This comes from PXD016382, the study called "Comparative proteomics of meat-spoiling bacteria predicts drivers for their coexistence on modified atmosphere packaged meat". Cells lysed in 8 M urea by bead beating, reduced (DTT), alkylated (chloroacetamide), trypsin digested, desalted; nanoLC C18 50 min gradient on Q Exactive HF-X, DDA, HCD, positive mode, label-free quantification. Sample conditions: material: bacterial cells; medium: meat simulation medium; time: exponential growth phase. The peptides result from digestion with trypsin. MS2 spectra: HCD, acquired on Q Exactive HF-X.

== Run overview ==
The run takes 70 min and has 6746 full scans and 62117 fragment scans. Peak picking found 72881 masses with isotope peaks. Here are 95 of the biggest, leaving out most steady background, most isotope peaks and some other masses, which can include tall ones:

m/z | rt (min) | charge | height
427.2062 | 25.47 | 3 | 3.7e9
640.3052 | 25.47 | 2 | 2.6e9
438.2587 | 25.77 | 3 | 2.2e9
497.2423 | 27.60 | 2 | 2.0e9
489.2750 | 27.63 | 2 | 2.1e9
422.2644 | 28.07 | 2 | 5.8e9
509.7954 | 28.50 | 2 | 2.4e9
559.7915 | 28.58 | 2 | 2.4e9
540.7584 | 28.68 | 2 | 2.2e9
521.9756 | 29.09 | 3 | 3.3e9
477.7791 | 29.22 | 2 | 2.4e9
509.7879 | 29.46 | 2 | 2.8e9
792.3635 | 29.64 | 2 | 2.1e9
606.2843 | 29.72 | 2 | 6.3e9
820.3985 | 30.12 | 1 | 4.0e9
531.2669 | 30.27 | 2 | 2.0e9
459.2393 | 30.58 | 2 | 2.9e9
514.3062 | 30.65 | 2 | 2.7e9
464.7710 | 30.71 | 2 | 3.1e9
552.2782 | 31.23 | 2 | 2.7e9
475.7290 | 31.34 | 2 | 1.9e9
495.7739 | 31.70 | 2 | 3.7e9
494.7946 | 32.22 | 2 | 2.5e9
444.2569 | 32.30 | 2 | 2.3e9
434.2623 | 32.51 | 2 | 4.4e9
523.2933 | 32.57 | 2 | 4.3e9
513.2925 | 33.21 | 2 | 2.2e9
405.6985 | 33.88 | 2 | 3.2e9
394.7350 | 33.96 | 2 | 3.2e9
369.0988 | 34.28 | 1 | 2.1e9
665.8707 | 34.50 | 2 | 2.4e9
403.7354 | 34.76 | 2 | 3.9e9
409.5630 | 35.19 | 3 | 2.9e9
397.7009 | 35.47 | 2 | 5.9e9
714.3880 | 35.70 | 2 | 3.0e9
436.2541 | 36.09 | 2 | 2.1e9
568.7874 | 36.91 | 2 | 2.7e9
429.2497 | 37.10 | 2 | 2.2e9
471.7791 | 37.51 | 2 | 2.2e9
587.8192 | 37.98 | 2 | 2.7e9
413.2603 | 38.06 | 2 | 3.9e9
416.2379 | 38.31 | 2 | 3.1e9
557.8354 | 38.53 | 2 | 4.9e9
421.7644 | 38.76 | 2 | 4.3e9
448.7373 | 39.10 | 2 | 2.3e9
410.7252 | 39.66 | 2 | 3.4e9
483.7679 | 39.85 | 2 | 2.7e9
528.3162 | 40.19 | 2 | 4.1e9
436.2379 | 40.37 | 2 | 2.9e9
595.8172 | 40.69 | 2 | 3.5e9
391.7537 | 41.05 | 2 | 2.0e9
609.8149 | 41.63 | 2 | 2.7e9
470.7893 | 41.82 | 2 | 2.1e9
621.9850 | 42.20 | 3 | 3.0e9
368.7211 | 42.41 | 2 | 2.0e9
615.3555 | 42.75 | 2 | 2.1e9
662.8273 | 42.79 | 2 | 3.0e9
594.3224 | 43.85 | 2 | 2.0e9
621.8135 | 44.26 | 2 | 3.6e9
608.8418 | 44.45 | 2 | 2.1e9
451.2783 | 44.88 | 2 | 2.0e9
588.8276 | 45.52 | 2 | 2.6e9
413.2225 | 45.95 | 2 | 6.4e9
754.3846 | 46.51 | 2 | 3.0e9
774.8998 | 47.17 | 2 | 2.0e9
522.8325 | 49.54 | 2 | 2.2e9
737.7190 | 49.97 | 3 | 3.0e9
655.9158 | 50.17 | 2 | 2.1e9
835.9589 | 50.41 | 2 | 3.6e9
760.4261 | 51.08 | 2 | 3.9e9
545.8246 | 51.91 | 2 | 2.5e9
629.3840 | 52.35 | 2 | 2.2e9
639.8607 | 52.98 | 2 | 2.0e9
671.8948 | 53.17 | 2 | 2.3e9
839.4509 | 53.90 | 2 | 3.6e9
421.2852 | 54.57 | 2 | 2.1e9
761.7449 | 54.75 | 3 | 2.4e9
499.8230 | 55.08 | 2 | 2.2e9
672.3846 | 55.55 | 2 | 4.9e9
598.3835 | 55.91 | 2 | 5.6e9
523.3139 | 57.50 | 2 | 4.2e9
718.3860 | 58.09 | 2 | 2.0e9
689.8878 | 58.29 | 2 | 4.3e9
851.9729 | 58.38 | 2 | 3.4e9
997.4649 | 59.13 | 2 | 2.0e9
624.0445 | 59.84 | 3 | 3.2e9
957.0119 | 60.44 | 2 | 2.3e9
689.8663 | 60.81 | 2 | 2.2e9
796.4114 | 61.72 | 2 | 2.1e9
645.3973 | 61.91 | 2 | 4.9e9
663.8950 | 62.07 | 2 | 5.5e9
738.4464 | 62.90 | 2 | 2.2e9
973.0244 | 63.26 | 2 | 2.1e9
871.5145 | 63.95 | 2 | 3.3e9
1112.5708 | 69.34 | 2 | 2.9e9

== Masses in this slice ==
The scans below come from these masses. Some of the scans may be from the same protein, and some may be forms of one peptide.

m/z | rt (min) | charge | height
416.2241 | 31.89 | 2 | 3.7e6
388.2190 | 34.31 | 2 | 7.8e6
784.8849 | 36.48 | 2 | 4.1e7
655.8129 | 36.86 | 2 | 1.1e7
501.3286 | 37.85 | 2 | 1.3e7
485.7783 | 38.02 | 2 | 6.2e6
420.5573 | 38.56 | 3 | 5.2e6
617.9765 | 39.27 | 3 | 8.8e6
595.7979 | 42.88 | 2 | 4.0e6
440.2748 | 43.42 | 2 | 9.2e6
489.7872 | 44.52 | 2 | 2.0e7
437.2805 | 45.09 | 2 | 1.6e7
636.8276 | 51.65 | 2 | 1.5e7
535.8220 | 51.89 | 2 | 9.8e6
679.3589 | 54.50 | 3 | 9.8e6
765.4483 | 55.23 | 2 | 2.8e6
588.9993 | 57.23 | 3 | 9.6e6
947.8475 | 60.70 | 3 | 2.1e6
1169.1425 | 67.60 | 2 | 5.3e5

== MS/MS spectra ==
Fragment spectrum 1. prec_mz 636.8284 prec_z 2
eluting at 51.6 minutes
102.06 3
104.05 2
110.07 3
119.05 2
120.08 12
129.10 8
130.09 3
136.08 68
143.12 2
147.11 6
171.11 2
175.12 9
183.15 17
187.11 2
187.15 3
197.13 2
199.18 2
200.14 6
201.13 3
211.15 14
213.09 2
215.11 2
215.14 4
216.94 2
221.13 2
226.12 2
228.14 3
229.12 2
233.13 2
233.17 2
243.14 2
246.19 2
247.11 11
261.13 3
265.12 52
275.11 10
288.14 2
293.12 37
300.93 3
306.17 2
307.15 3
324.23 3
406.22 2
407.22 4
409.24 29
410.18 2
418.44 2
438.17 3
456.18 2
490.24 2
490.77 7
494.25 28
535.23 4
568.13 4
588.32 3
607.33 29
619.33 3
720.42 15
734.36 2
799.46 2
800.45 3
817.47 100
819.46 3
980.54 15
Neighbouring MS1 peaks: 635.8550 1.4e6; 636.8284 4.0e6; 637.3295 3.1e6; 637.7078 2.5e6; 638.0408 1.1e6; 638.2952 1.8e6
Fragment assignments:
817.47,y7
136.08,imm Y
265.12,a2
293.12,b2
607.33,y5
409.24,y7(2+)
494.25,y4
183.15,PL-CO internal
980.54,y8
720.42,y6
211.15,PL internal
275.11,b2-H2O
175.12,y1
490.77,y8(2+)
535.23,b4-H2O
407.22,y3
261.13,YP internal
102.06,a1
324.23,PLI internal
438.17,b3-H2O
201.13,IS internal
800.45,y7-NH3
233.13,YP-CO internal
306.17,y2
104.05,imm M
799.46,y7-H2O
456.18,b3
Possible sequences:
  EYYPLISTMR	confident
Protein: Uncharacterized methyltransferase CKN69_02735 (CKN69_02735, A0A2R8A493)

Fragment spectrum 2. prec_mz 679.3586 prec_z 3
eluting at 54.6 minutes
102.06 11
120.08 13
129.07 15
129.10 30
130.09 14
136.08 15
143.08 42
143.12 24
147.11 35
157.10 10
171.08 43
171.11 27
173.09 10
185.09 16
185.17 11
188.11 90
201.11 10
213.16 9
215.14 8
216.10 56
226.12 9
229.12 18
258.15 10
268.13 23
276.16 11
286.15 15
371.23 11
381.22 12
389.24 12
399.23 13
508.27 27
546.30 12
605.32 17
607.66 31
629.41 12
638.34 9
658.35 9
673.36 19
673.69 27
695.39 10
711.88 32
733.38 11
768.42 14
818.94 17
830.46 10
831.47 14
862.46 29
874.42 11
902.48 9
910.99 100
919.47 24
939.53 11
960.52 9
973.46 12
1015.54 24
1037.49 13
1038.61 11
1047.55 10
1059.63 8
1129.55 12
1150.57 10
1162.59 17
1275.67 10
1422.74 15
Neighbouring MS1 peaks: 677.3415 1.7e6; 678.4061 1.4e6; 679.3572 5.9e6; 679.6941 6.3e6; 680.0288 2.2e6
Fragment assignments:
910.99,y15(2+)
188.11,a2
216.10,b2
147.11,y1
711.88,y11(2+)
607.66,y15(3+)
129.10,y1-H2O
862.46,y14(2+)
673.69,precursor-NH3(3+)
919.47,y7
673.36,precursor-H2O(3+)
229.12,ID internal
1162.59,y9
818.94,y13(2+)
605.32,y5
185.09,PS internal
1422.74,y11
130.09,y1-NH3
768.42,y12(2+)
399.23,PSTI internal
120.08,imm F
546.30,PSTIF internal
389.24,y3
733.38,y6
102.06,imm E
276.16,y2
371.23,y3-H2O
157.10,PS-CO internal
1047.55,y8
258.15,y2-H2O
1275.67,y10
902.48,y15-NH3(2+)
638.34,y10(2+)
215.14,TI internal
Possible sequences:
  NTPSTIFIDKWQSELEK	confident
Protein: tRNA (Adenine(22)-N(1))-methyltransferase TrmK (CKN69_09835, A0A7Z8CZ01)

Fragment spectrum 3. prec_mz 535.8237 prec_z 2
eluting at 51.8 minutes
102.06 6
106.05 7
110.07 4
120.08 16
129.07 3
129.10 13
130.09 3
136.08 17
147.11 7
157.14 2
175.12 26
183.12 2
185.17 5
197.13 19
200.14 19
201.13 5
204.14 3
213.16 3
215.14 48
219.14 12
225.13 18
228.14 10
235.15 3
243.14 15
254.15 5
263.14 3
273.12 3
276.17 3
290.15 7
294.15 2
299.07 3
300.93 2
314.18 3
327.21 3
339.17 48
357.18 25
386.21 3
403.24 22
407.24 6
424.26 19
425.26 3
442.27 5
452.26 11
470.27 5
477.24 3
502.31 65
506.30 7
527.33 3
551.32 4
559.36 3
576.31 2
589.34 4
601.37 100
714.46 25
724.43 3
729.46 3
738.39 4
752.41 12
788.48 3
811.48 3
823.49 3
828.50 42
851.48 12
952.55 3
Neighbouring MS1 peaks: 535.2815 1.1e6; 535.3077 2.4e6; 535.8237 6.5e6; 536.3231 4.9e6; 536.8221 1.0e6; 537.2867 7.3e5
Fragment assignments:
601.37,y5
502.31,y4
215.14,a2
339.17,b3-H2O
828.50,y7
175.12,y1
357.18,b3
714.46,y6
403.24,y3
200.14,LN-CO internal
225.13,b2-H2O
243.14,b2
452.26,b4-H2O
228.14,LN internal
290.15,y2
102.06,a1
470.27,b4
185.17,IV-CO internal
442.27,a4
551.32,b5-H2O
213.16,IV internal
386.21,y3-NH3
327.21,NIV internal
273.12,y2-NH3
811.48,y7-NH3
Possible sequences:
  ELNIVVLDR	confident
Protein: LacI family transcriptional regulator (CKN69_05150, A0A2R8A4H9)

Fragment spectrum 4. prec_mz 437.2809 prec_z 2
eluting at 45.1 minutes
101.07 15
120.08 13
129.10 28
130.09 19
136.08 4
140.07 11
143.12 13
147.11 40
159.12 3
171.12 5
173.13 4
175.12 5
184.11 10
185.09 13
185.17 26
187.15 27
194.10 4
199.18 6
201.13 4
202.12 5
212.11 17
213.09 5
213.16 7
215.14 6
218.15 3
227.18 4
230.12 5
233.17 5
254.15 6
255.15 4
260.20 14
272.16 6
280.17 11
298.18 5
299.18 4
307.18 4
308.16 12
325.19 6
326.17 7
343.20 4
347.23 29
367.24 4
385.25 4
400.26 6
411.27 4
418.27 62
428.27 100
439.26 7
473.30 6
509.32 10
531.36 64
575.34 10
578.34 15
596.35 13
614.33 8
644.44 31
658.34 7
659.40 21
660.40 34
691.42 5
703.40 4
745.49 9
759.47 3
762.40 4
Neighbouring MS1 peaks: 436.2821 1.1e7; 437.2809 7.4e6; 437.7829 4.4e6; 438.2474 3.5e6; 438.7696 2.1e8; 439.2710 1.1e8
Fragment assignments:
428.27,precursor-H2O(2+)
531.36,y5
418.27,y4
147.11,y1
644.44,y6
347.23,y3
129.10,y1-H2O
187.15,TI-CO internal
130.09,y1-NH3
212.11,b2-H2O
101.07,a1
260.20,y2
596.35,b6-H2O
509.32,b5-H2O
745.49,y7
439.26,b4-NH3
326.17,b3-NH3
254.15,LAS-H2O internal
215.14,TI internal
325.19,b3-H2O
199.18,IL-CO internal
272.16,LAS internal
400.26,y4-H2O
202.12,a2
213.09,b2-NH3
230.12,b2
343.20,b3
385.25,ILAS internal
227.18,IL internal
201.13,y4-NH3(2+)
Possible sequences:
  QTILASLK	confident
Protein: tRNA (Adenine(22)-N(1))-methyltransferase TrmK (CKN69_09835, A0A7Z8CZ01)

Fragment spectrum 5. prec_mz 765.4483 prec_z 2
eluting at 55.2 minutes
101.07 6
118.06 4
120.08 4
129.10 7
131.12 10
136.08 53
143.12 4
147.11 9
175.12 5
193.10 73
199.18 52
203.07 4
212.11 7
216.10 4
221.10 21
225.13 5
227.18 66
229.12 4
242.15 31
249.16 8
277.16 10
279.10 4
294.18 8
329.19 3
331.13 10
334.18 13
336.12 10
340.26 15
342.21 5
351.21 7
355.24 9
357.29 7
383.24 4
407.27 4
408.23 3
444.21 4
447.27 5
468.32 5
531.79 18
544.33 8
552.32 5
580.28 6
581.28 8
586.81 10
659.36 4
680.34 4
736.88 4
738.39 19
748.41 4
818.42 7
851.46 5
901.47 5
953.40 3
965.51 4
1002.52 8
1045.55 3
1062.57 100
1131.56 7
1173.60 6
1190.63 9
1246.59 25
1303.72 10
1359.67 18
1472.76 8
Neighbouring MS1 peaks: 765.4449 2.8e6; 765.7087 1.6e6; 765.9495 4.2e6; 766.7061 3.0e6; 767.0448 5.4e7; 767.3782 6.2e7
Fragment assignments:
1062.57,y9
227.18,b2
136.08,imm Y
199.18,a2
242.15,LQ internal
738.39,y6
531.79,y9(2+)
340.26,b3
586.81,y10-H2O(2+)
1303.72,y11
1190.63,y10
355.24,ILQ internal
212.11,PN internal
101.07,imm Q
1173.60,y10-NH3
552.32,y4
175.12,y1
468.32,b4
965.51,y8
1045.55,y9-NH3
Possible sequences:
  LILQPNIGEYTLR	confident
Protein: tRNA (Adenine(22)-N(1))-methyltransferase TrmK (CKN69_09835, A0A7Z8CZ01)

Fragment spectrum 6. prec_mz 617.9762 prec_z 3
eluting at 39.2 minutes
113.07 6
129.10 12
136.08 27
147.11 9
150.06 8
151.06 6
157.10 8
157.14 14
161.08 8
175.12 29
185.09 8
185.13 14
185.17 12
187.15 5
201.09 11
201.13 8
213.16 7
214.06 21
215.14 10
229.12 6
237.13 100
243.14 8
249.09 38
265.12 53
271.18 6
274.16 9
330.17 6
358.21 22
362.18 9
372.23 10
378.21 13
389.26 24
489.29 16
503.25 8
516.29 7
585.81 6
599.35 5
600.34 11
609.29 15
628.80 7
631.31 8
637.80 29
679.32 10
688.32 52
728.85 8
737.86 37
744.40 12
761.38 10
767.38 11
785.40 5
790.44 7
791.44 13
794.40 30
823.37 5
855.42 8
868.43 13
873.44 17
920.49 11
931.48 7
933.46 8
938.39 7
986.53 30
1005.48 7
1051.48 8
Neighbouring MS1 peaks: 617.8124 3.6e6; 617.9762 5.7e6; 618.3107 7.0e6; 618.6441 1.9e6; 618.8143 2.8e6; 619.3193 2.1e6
Fragment assignments:
237.13,a2
265.12,b2
688.32,y12(2+)
737.86,y13(2+)
794.40,y14(2+)
637.80,y11(2+)
175.12,y1
136.08,imm Y
489.29,y4
609.29,y10(2+)
868.43,y7
378.21,b3
185.17,IV-CO internal
767.38,y6
679.32,y12-H2O(2+)
503.25,y8(2+)
201.13,VT internal
728.85,y13-H2O(2+)
628.80,y11-H2O(2+)
213.16,IV internal
1005.48,y8
271.18,y2-NH3
785.40,y14-H2O(2+)
Possible sequences:
  TYIVTGPDHTYDSNIR	confident
Protein: LacI family transcriptional regulator (CKN69_05150, A0A2R8A4H9)
Probably co-isolated: TM(+15.99)IELDGTPNK (2+), giving y1 147.11, b2 249.09, y3 358.21, b3 362.18, y5 516.29, y6 631.31, y7 744.40, y8 873.44, y9 986.53

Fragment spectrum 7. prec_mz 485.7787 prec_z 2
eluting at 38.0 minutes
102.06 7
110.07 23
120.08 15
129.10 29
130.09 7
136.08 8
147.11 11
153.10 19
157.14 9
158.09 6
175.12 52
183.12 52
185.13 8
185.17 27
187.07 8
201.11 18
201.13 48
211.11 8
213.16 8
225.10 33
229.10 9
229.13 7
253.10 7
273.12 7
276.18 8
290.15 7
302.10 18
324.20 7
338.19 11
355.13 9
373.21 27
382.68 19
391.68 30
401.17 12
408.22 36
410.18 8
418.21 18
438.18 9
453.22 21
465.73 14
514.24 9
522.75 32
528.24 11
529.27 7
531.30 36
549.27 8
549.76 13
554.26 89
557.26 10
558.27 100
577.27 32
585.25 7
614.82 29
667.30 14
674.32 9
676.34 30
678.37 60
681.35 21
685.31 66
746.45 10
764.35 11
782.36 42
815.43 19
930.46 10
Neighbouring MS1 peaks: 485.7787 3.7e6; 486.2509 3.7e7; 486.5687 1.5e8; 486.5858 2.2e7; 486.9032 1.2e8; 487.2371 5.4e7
Fragment assignments: nothing assigned
Possible sequences: unidentified

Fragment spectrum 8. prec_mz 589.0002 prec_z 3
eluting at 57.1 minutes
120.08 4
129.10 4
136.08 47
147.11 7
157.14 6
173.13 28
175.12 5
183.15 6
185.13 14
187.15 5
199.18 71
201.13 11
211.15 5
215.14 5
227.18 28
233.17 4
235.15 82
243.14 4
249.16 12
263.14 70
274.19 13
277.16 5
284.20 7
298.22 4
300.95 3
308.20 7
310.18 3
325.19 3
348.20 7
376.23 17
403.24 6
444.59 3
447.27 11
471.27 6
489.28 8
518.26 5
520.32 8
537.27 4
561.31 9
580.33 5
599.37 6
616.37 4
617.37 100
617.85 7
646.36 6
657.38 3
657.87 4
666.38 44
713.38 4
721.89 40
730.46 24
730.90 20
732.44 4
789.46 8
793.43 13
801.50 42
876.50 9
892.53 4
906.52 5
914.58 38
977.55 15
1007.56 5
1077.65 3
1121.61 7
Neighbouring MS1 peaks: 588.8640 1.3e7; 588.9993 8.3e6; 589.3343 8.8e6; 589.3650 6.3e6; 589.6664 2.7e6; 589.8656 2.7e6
Fragment assignments: nothing assigned
Possible sequences: unassigned

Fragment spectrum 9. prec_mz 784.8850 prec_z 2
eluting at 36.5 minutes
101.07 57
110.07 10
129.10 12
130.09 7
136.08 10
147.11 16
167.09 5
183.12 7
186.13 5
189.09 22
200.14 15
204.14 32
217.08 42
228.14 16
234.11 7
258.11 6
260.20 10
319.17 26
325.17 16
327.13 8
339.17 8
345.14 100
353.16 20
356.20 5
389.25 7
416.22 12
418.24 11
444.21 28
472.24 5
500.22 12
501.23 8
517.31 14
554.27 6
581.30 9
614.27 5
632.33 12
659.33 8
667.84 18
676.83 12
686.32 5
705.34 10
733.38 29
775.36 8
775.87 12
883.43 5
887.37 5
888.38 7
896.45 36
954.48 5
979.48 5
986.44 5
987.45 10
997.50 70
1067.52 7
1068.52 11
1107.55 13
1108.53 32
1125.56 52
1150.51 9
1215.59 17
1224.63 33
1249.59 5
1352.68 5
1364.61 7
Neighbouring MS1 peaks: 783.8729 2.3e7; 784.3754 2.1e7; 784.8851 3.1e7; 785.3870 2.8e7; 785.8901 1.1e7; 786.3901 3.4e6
Fragment assignments:
345.14,b3
997.50,y8
101.07,imm Q
1125.56,y9
217.08,b2
896.45,y7
1224.63,y10
1108.53,y9-NH3
733.38,y6
444.21,b4
189.09,a2
667.84,y11-H2O(2+)
147.11,y1
228.14,QV internal
200.14,QV-CO internal
517.31,y4
1107.55,y9-H2O
416.22,a4
632.33,y5
129.10,y1-H2O
260.20,y2
136.08,imm Y
327.13,b3-H2O
389.25,y3
130.09,y1-NH3
258.11,EQ internal
554.27,y9-H2O(2+)
356.20,QVQ internal
1352.68,y11
979.48,y8-H2O
Possible sequences:
  SEQVQTYTDQELK	confident
Protein: tRNA (Adenine(22)-N(1))-methyltransferase TrmK (CKN69_09835, A0A7Z8CZ01)
Probably co-isolated: SAGHFNASDVYVDGK (2+), giving y2 204.14, y3 319.17, b4 353.16, y4 418.24, y5 581.30, b6 614.27, b9 887.37, y10 1067.52

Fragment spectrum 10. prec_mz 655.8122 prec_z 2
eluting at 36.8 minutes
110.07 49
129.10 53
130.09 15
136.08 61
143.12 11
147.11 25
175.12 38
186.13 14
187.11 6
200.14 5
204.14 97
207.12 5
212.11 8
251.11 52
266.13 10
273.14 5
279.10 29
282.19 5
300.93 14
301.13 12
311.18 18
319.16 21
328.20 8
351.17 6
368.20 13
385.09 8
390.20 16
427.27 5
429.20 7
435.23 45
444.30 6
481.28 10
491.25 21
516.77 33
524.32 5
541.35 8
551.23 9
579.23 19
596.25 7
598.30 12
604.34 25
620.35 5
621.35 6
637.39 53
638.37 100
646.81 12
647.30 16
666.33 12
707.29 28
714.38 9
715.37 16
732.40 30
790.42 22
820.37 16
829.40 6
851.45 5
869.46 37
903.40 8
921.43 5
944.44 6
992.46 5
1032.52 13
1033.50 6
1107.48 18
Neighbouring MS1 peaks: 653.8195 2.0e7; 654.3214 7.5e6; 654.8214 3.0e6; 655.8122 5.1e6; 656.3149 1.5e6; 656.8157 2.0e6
Fragment assignments:
204.14,y2
136.08,imm Y
129.10,y1-H2O
251.11,a2
110.07,imm H
435.23,y8(2+)
869.46,y8
516.77,y9(2+)
732.40,y7
279.10,b2
707.29,b5
604.34,y6
147.11,y1
319.16,y3
491.25,y5
579.23,b4
1107.48,b9
715.37,y7-NH3
820.37,b6
647.30,precursor-NH3(2+)
390.20,y4
130.09,y1-NH3
186.13,y2-H2O
1032.52,y9
598.30,y10(2+)
646.81,precursor-H2O(2+)
266.13,HQ internal
714.38,y7-H2O
903.40,b7-H2O
187.11,y2-NH3
921.43,b7
992.46,b8
851.45,y8-H2O
Possible sequences:
  DYYHQLTADGK	confident
Protein: Uncharacterized methyltransferase CKN69_02735 (CKN69_02735, A0A2R8A493)

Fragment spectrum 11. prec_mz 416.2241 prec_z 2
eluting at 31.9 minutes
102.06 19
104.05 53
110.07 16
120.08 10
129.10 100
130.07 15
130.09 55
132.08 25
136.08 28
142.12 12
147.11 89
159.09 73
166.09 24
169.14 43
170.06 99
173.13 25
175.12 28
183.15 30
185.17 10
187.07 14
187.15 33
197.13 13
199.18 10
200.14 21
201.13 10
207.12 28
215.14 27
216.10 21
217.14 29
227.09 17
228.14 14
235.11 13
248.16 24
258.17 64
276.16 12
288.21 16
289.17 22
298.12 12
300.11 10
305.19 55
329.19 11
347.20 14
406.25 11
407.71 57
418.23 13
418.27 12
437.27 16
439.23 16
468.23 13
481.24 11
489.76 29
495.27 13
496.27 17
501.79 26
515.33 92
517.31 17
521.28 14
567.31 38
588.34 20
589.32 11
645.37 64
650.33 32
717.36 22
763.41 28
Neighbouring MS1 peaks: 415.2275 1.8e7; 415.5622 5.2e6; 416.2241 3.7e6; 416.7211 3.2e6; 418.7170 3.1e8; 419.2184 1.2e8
Fragment assignments:
129.10,y1-H2O
147.11,y1
159.09,imm W
645.37,y7
407.71,precursor-NH3(2+)
130.09,y1-NH3
588.34,y6
102.06,imm E
517.31,y5
228.14,GAV internal
347.20,y3
418.23,y4
276.16,y2
329.19,y3-H2O
Possible sequences:
  WGAVAAEK	fairly confident
Protein: LacI family transcriptional regulator (CKN69_05150, A0A2R8A4H9)

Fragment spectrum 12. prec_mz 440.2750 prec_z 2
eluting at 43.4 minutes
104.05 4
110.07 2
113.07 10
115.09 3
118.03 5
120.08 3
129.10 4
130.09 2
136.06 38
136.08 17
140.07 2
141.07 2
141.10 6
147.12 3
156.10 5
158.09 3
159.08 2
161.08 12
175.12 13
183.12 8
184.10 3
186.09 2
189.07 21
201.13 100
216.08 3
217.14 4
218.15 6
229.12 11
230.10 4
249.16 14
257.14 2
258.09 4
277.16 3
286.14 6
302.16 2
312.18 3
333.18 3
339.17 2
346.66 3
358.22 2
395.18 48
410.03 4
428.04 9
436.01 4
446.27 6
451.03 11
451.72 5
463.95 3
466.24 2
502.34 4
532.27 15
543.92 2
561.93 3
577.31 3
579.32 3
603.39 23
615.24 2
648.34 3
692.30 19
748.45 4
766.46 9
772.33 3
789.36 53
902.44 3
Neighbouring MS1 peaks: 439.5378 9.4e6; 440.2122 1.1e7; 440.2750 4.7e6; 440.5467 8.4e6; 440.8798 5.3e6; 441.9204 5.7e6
Fragment assignments:
603.39,y5
136.08,imm Y
249.16,a2
175.12,y1
766.46,y6
502.34,y4
748.45,y6-H2O
158.09,y1-NH3
277.16,b2
Possible sequences:
  IYTTLIR	fairly confident
Protein: LacI family transcriptional regulator (CKN69_05150, A0A2R8A4H9)
Probably co-isolated: DLGMLPC(+57.02)GYHR (3+), giving b2 229.12, b3 286.14, y2 312.18, y4 532.27, y5 692.30, y6 789.36

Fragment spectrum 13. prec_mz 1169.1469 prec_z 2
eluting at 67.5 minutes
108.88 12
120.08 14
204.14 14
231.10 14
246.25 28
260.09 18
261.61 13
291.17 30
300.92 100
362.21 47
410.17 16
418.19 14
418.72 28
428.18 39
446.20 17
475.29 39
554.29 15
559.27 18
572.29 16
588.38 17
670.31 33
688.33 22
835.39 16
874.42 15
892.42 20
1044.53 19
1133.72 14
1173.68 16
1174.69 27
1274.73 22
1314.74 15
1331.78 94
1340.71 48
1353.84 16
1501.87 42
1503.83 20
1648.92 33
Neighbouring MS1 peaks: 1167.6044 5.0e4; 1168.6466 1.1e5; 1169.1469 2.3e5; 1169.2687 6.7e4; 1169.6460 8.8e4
Fragment assignments:
1331.78,y14
362.21,y4
1501.87,y16
475.29,y5
428.18,b5-H2O
1648.92,y17
670.31,b7-H2O
291.17,y3
1274.73,y13
688.33,b7
892.42,b9
260.09,b3
559.27,b6
446.20,b5
588.38,y6
1173.68,y12
835.39,b8
874.42,b9-H2O
1314.74,y14-NH3
120.08,imm F
204.14,y2
Possible sequences:
  SGDSVLEFGIGTGNLTSLLLASGK with an M+1 precursor	confident
Protein: Uncharacterized methyltransferase CKN69_02735 (CKN69_02735, A0A2R8A493)

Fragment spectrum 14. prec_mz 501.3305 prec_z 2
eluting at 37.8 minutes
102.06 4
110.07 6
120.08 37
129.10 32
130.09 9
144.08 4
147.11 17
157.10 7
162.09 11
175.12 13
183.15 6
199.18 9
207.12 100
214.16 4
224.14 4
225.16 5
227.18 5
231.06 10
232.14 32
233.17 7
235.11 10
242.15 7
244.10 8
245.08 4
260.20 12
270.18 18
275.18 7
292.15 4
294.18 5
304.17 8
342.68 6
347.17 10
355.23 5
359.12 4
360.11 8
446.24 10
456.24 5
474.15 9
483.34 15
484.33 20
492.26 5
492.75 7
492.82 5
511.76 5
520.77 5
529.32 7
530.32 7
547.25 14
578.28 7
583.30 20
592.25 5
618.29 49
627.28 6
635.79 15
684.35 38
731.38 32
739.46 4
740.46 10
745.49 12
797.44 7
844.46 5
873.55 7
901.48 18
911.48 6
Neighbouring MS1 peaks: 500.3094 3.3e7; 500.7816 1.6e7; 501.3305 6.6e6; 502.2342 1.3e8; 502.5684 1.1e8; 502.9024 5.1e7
Compared with scan 4, the neutral mass is about 128.10 Da heavier. The peaks in common include that scan's y1, y2 and y7.
Fragment assignments:
147.11,y1
745.49,y7
260.20,y2
130.09,y1-NH3
873.55,y8
Possible sequences:
  KQTILASLK	fairly confident
Protein: tRNA (Adenine(22)-N(1))-methyltransferase TrmK (CKN69_09835, A0A7Z8CZ01)

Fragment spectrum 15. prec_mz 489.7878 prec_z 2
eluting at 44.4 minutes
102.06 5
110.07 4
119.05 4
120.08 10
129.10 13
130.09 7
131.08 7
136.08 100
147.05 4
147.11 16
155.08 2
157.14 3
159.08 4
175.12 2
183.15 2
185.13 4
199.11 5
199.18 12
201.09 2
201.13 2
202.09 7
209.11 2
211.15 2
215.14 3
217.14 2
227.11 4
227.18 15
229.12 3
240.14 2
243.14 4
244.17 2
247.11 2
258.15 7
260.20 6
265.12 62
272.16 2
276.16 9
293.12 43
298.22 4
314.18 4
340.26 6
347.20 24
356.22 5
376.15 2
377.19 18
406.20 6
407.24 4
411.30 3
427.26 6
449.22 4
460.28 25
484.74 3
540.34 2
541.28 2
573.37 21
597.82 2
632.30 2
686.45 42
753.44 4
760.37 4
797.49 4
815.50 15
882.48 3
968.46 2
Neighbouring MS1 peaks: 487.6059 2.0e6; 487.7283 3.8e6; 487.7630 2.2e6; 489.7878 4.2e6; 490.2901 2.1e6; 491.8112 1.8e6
Fragment assignments:
136.08,imm Y
265.12,a2
293.12,b2
686.45,y6
460.28,y4
347.20,y3
573.37,y5
147.11,y1
227.18,II internal
815.50,y7
129.10,y1-H2O
199.18,II-CO internal
276.16,y2
258.15,y2-H2O
130.09,y1-NH3
340.26,III internal
427.26,IIAE internal
406.20,b3
102.06,imm E
356.22,EII internal
298.22,IIA internal
185.13,IA internal
314.18,IAE internal
243.14,EI internal
797.49,y7-H2O
411.30,IIIA internal
157.14,IA-CO internal
215.14,EI-CO internal
201.09,AE internal
Possible sequences:
  YEIIIAEK	confident
Protein: tRNA (Adenine(22)-N(1))-methyltransferase TrmK (CKN69_09835, A0A7Z8CZ01)

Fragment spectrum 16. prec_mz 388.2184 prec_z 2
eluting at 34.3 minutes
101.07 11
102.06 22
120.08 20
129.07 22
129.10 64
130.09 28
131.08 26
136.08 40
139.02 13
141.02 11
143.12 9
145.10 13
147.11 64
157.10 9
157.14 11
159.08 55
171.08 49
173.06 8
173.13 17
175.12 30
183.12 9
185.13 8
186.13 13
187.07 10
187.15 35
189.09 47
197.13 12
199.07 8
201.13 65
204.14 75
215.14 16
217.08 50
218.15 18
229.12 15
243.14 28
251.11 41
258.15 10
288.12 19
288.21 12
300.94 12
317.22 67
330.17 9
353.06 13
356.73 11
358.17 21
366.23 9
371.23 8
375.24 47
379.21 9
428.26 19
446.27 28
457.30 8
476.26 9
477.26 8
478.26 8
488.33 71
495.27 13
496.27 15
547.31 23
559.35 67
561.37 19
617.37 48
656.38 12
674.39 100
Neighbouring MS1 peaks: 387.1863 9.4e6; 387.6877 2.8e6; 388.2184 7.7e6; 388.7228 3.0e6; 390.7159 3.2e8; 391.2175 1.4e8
Fragment assignments:
674.39,y6
204.14,y2
559.35,y5
317.22,y3
129.10,y1-H2O
147.11,y1
217.08,b2
189.09,a2
446.27,y4
130.09,y1-NH3
102.06,imm E
358.17,DLE internal
428.26,y4-H2O
186.13,y2-H2O
330.17,b3
379.21,precursor-H2O(2+)
199.07,b2-H2O
Possible sequences:
  TDLEIGK	fairly confident
Protein: LacI family transcriptional regulator (CKN69_05150, A0A2R8A4H9)

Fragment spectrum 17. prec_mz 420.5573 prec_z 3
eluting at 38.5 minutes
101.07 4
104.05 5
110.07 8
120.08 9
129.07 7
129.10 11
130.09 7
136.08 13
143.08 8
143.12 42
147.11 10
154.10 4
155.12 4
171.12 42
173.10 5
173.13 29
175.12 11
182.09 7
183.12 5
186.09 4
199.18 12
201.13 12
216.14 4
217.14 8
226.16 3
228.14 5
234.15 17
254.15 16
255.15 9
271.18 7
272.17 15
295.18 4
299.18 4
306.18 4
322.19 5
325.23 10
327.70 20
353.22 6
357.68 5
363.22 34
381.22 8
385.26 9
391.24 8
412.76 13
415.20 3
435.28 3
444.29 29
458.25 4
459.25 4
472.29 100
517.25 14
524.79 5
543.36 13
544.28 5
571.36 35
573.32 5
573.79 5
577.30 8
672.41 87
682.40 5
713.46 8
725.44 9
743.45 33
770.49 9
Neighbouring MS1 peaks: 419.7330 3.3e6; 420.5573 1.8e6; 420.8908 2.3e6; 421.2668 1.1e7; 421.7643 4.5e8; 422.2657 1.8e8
Fragment assignments:
517.25,y9(2+)
199.18,a2
175.12,y1
120.08,imm F
110.07,imm H
577.30,y5
357.68,y6(2+)
415.20,y7(2+)
Possible sequences:
  IIGFDHSEVSR	fairly confident
Protein: LacI family transcriptional regulator (CKN69_05150, A0A2R8A4H9)
Probably co-isolated: AGGLVPISK (2+), giving b2 129.07, y1 147.11, b3 186.09, y2 234.15, b4 299.18, y4 444.29, y5 543.36, y7 713.46, y8 770.49

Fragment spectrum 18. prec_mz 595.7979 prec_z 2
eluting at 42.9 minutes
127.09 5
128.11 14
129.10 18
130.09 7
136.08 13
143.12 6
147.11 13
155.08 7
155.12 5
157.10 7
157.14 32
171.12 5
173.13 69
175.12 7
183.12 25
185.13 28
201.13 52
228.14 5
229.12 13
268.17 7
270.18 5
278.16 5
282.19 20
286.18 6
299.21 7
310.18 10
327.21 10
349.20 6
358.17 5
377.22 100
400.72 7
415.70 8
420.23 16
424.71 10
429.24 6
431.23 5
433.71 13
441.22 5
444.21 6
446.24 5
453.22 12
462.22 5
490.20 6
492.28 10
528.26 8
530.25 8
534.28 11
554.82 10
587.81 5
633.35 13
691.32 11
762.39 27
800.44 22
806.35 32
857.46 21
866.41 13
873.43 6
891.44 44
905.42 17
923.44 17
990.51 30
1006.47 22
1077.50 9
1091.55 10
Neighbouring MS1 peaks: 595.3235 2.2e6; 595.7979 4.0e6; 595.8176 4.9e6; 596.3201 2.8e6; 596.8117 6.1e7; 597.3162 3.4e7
Fragment assignments:
806.35,y6
157.14,a2
185.13,b2
1006.47,y8
129.10,y1-H2O
905.42,y7
147.11,y1
136.08,imm Y
453.22,y7(2+)
691.32,y5
310.18,y2
1077.50,y9
528.26,y4
530.25,y9-H2O(2+)
268.17,b3-H2O
130.09,y1-NH3
286.18,b3
444.21,y7-H2O(2+)
441.22,y3
Possible sequences:
  LATVDYSMYK	confident
Protein: LacI family transcriptional regulator (CKN69_05150, A0A2R8A4H9)
Probably co-isolated: VTVEEVNAAMK (2+), giving b2 201.13, y2 278.16, y3 349.20, y4 420.23, b4 429.24, y5 534.28, y6 633.35, y7 762.39, y8 891.44, y9 990.51, y10 1091.55

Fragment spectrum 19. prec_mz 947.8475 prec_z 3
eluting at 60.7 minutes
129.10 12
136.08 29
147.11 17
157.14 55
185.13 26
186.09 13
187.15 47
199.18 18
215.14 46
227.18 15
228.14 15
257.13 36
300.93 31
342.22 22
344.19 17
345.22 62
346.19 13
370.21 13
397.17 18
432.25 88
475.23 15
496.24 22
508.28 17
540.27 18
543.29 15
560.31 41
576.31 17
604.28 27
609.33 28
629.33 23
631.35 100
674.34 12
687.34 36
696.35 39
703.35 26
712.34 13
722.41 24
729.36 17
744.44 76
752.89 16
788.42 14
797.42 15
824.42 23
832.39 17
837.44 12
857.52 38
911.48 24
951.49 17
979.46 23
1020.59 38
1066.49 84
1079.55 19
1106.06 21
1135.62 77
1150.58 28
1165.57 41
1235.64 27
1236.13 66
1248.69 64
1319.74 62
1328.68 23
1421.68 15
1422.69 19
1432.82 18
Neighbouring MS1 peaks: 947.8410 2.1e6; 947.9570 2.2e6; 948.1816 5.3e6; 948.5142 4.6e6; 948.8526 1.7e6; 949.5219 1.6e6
Fragment assignments:
631.35,y6
432.25,y4
1135.62,y10
744.44,y7
1248.69,y11
345.22,y3
1319.74,y12
157.14,LA-CO internal
560.31,y5
696.35,b13-H2O(2+)
857.52,y8
1020.59,y9
257.13,QAG internal
136.08,imm Y
609.33,b5
1150.58,b10
185.13,LA internal
722.41,b6
911.48,b17(2+)
496.24,b4
1079.55,b9
199.18,LL-CO internal
397.17,b3
1432.82,y13
540.27,b9(2+)
951.49,b8
147.11,y1
752.89,b14-H2O(2+)
543.29,y5-NH3
227.18,LL internal
797.42,b15(2+)
788.42,b15-H2O(2+)
837.44,b7
129.10,y1-H2O
Possible sequences:
  VC(+57.02)HVLLDNQAGTTLALDYLLAQSPTK	confident
Protein: LacI family transcriptional regulator (CKN69_05150, A0A2R8A4H9)
Probably co-isolated: TLEEGQAVSFEVEEGNR (2+), giving b2 215.14, b3 344.19, y3 346.19, y4 475.23, y5 604.28, y6 703.35, y7 832.39, y8 979.46, y9 1066.49, y10 1165.57, y13 1421.68

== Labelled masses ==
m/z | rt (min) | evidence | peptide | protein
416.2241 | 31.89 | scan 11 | WGAVAAEK | LacI family transcriptional regulator (A0A2R8A4H9)
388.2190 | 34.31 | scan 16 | TDLEIGK | LacI family transcriptional regulator (A0A2R8A4H9)
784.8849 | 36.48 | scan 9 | SEQVQTYTDQELK | tRNA (Adenine(22)-N(1))-methyltransferase TrmK (A0A7Z8CZ01)
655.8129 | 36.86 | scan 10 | DYYHQLTADGK | Uncharacterized methyltransferase CKN69_02735 (A0A2R8A493)
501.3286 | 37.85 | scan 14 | KQTILASLK | tRNA (Adenine(22)-N(1))-methyltransferase TrmK (A0A7Z8CZ01)
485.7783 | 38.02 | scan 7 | unknown | -
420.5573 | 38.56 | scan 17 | IIGFDHSEVSR | LacI family transcriptional regulator (A0A2R8A4H9)
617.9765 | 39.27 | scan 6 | TYIVTGPDHTYDSNIR | LacI family transcriptional regulator (A0A2R8A4H9)
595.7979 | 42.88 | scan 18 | LATVDYSMYK | LacI family transcriptional regulator (A0A2R8A4H9)
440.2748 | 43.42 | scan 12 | IYTTLIR | LacI family transcriptional regulator (A0A2R8A4H9)
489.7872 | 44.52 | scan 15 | YEIIIAEK | tRNA (Adenine(22)-N(1))-methyltransferase TrmK (A0A7Z8CZ01)
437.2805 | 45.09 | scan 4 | QTILASLK | tRNA (Adenine(22)-N(1))-methyltransferase TrmK (A0A7Z8CZ01)
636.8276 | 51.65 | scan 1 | EYYPLISTMR | Uncharacterized methyltransferase CKN69_02735 (A0A2R8A493)
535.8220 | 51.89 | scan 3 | ELNIVVLDR | LacI family transcriptional regulator (A0A2R8A4H9)
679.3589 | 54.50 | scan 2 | NTPSTIFIDKWQSELEK | tRNA (Adenine(22)-N(1))-methyltransferase TrmK (A0A7Z8CZ01)
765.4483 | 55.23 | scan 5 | LILQPNIGEYTLR | tRNA (Adenine(22)-N(1))-methyltransferase TrmK (A0A7Z8CZ01)
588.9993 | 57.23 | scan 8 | unknown | -
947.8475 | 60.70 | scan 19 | VC(+57.02)HVLLDNQAGTTLALDYLLAQSPTK | LacI family transcriptional regulator (A0A2R8A4H9)
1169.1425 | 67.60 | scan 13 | SGDSVLEFGIGTGNLTSLLLASGK with an M+1 precursor | Uncharacterized methyltransferase CKN69_02735 (A0A2R8A493)

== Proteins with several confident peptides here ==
- Scans 1, 10 and 13: 3 peptides of Uncharacterized methyltransferase CKN69_02735 (CKN69_02735, A0A2R8A493). These scans cover residues 45-68, 131-141 and 177-186 of its 212 residues.
- Scans 2, 4, 5, 9, 14 and 15: 6 peptides of tRNA (Adenine(22)-N(1))-methyltransferase TrmK (CKN69_09835, A0A7Z8CZ01). These scans cover residues 121-133, 156-176 and 183-208 of its 233 residues.
- Scans 3, 6, 11, 12, 16, 17, 18 and 19: 8 peptides of LacI family transcriptional regulator (CKN69_05150, A0A2R8A4H9). These scans cover residues 131-139, 146-187, 250-256, 260-270, 276-293 and 308-314 of its 323 residues.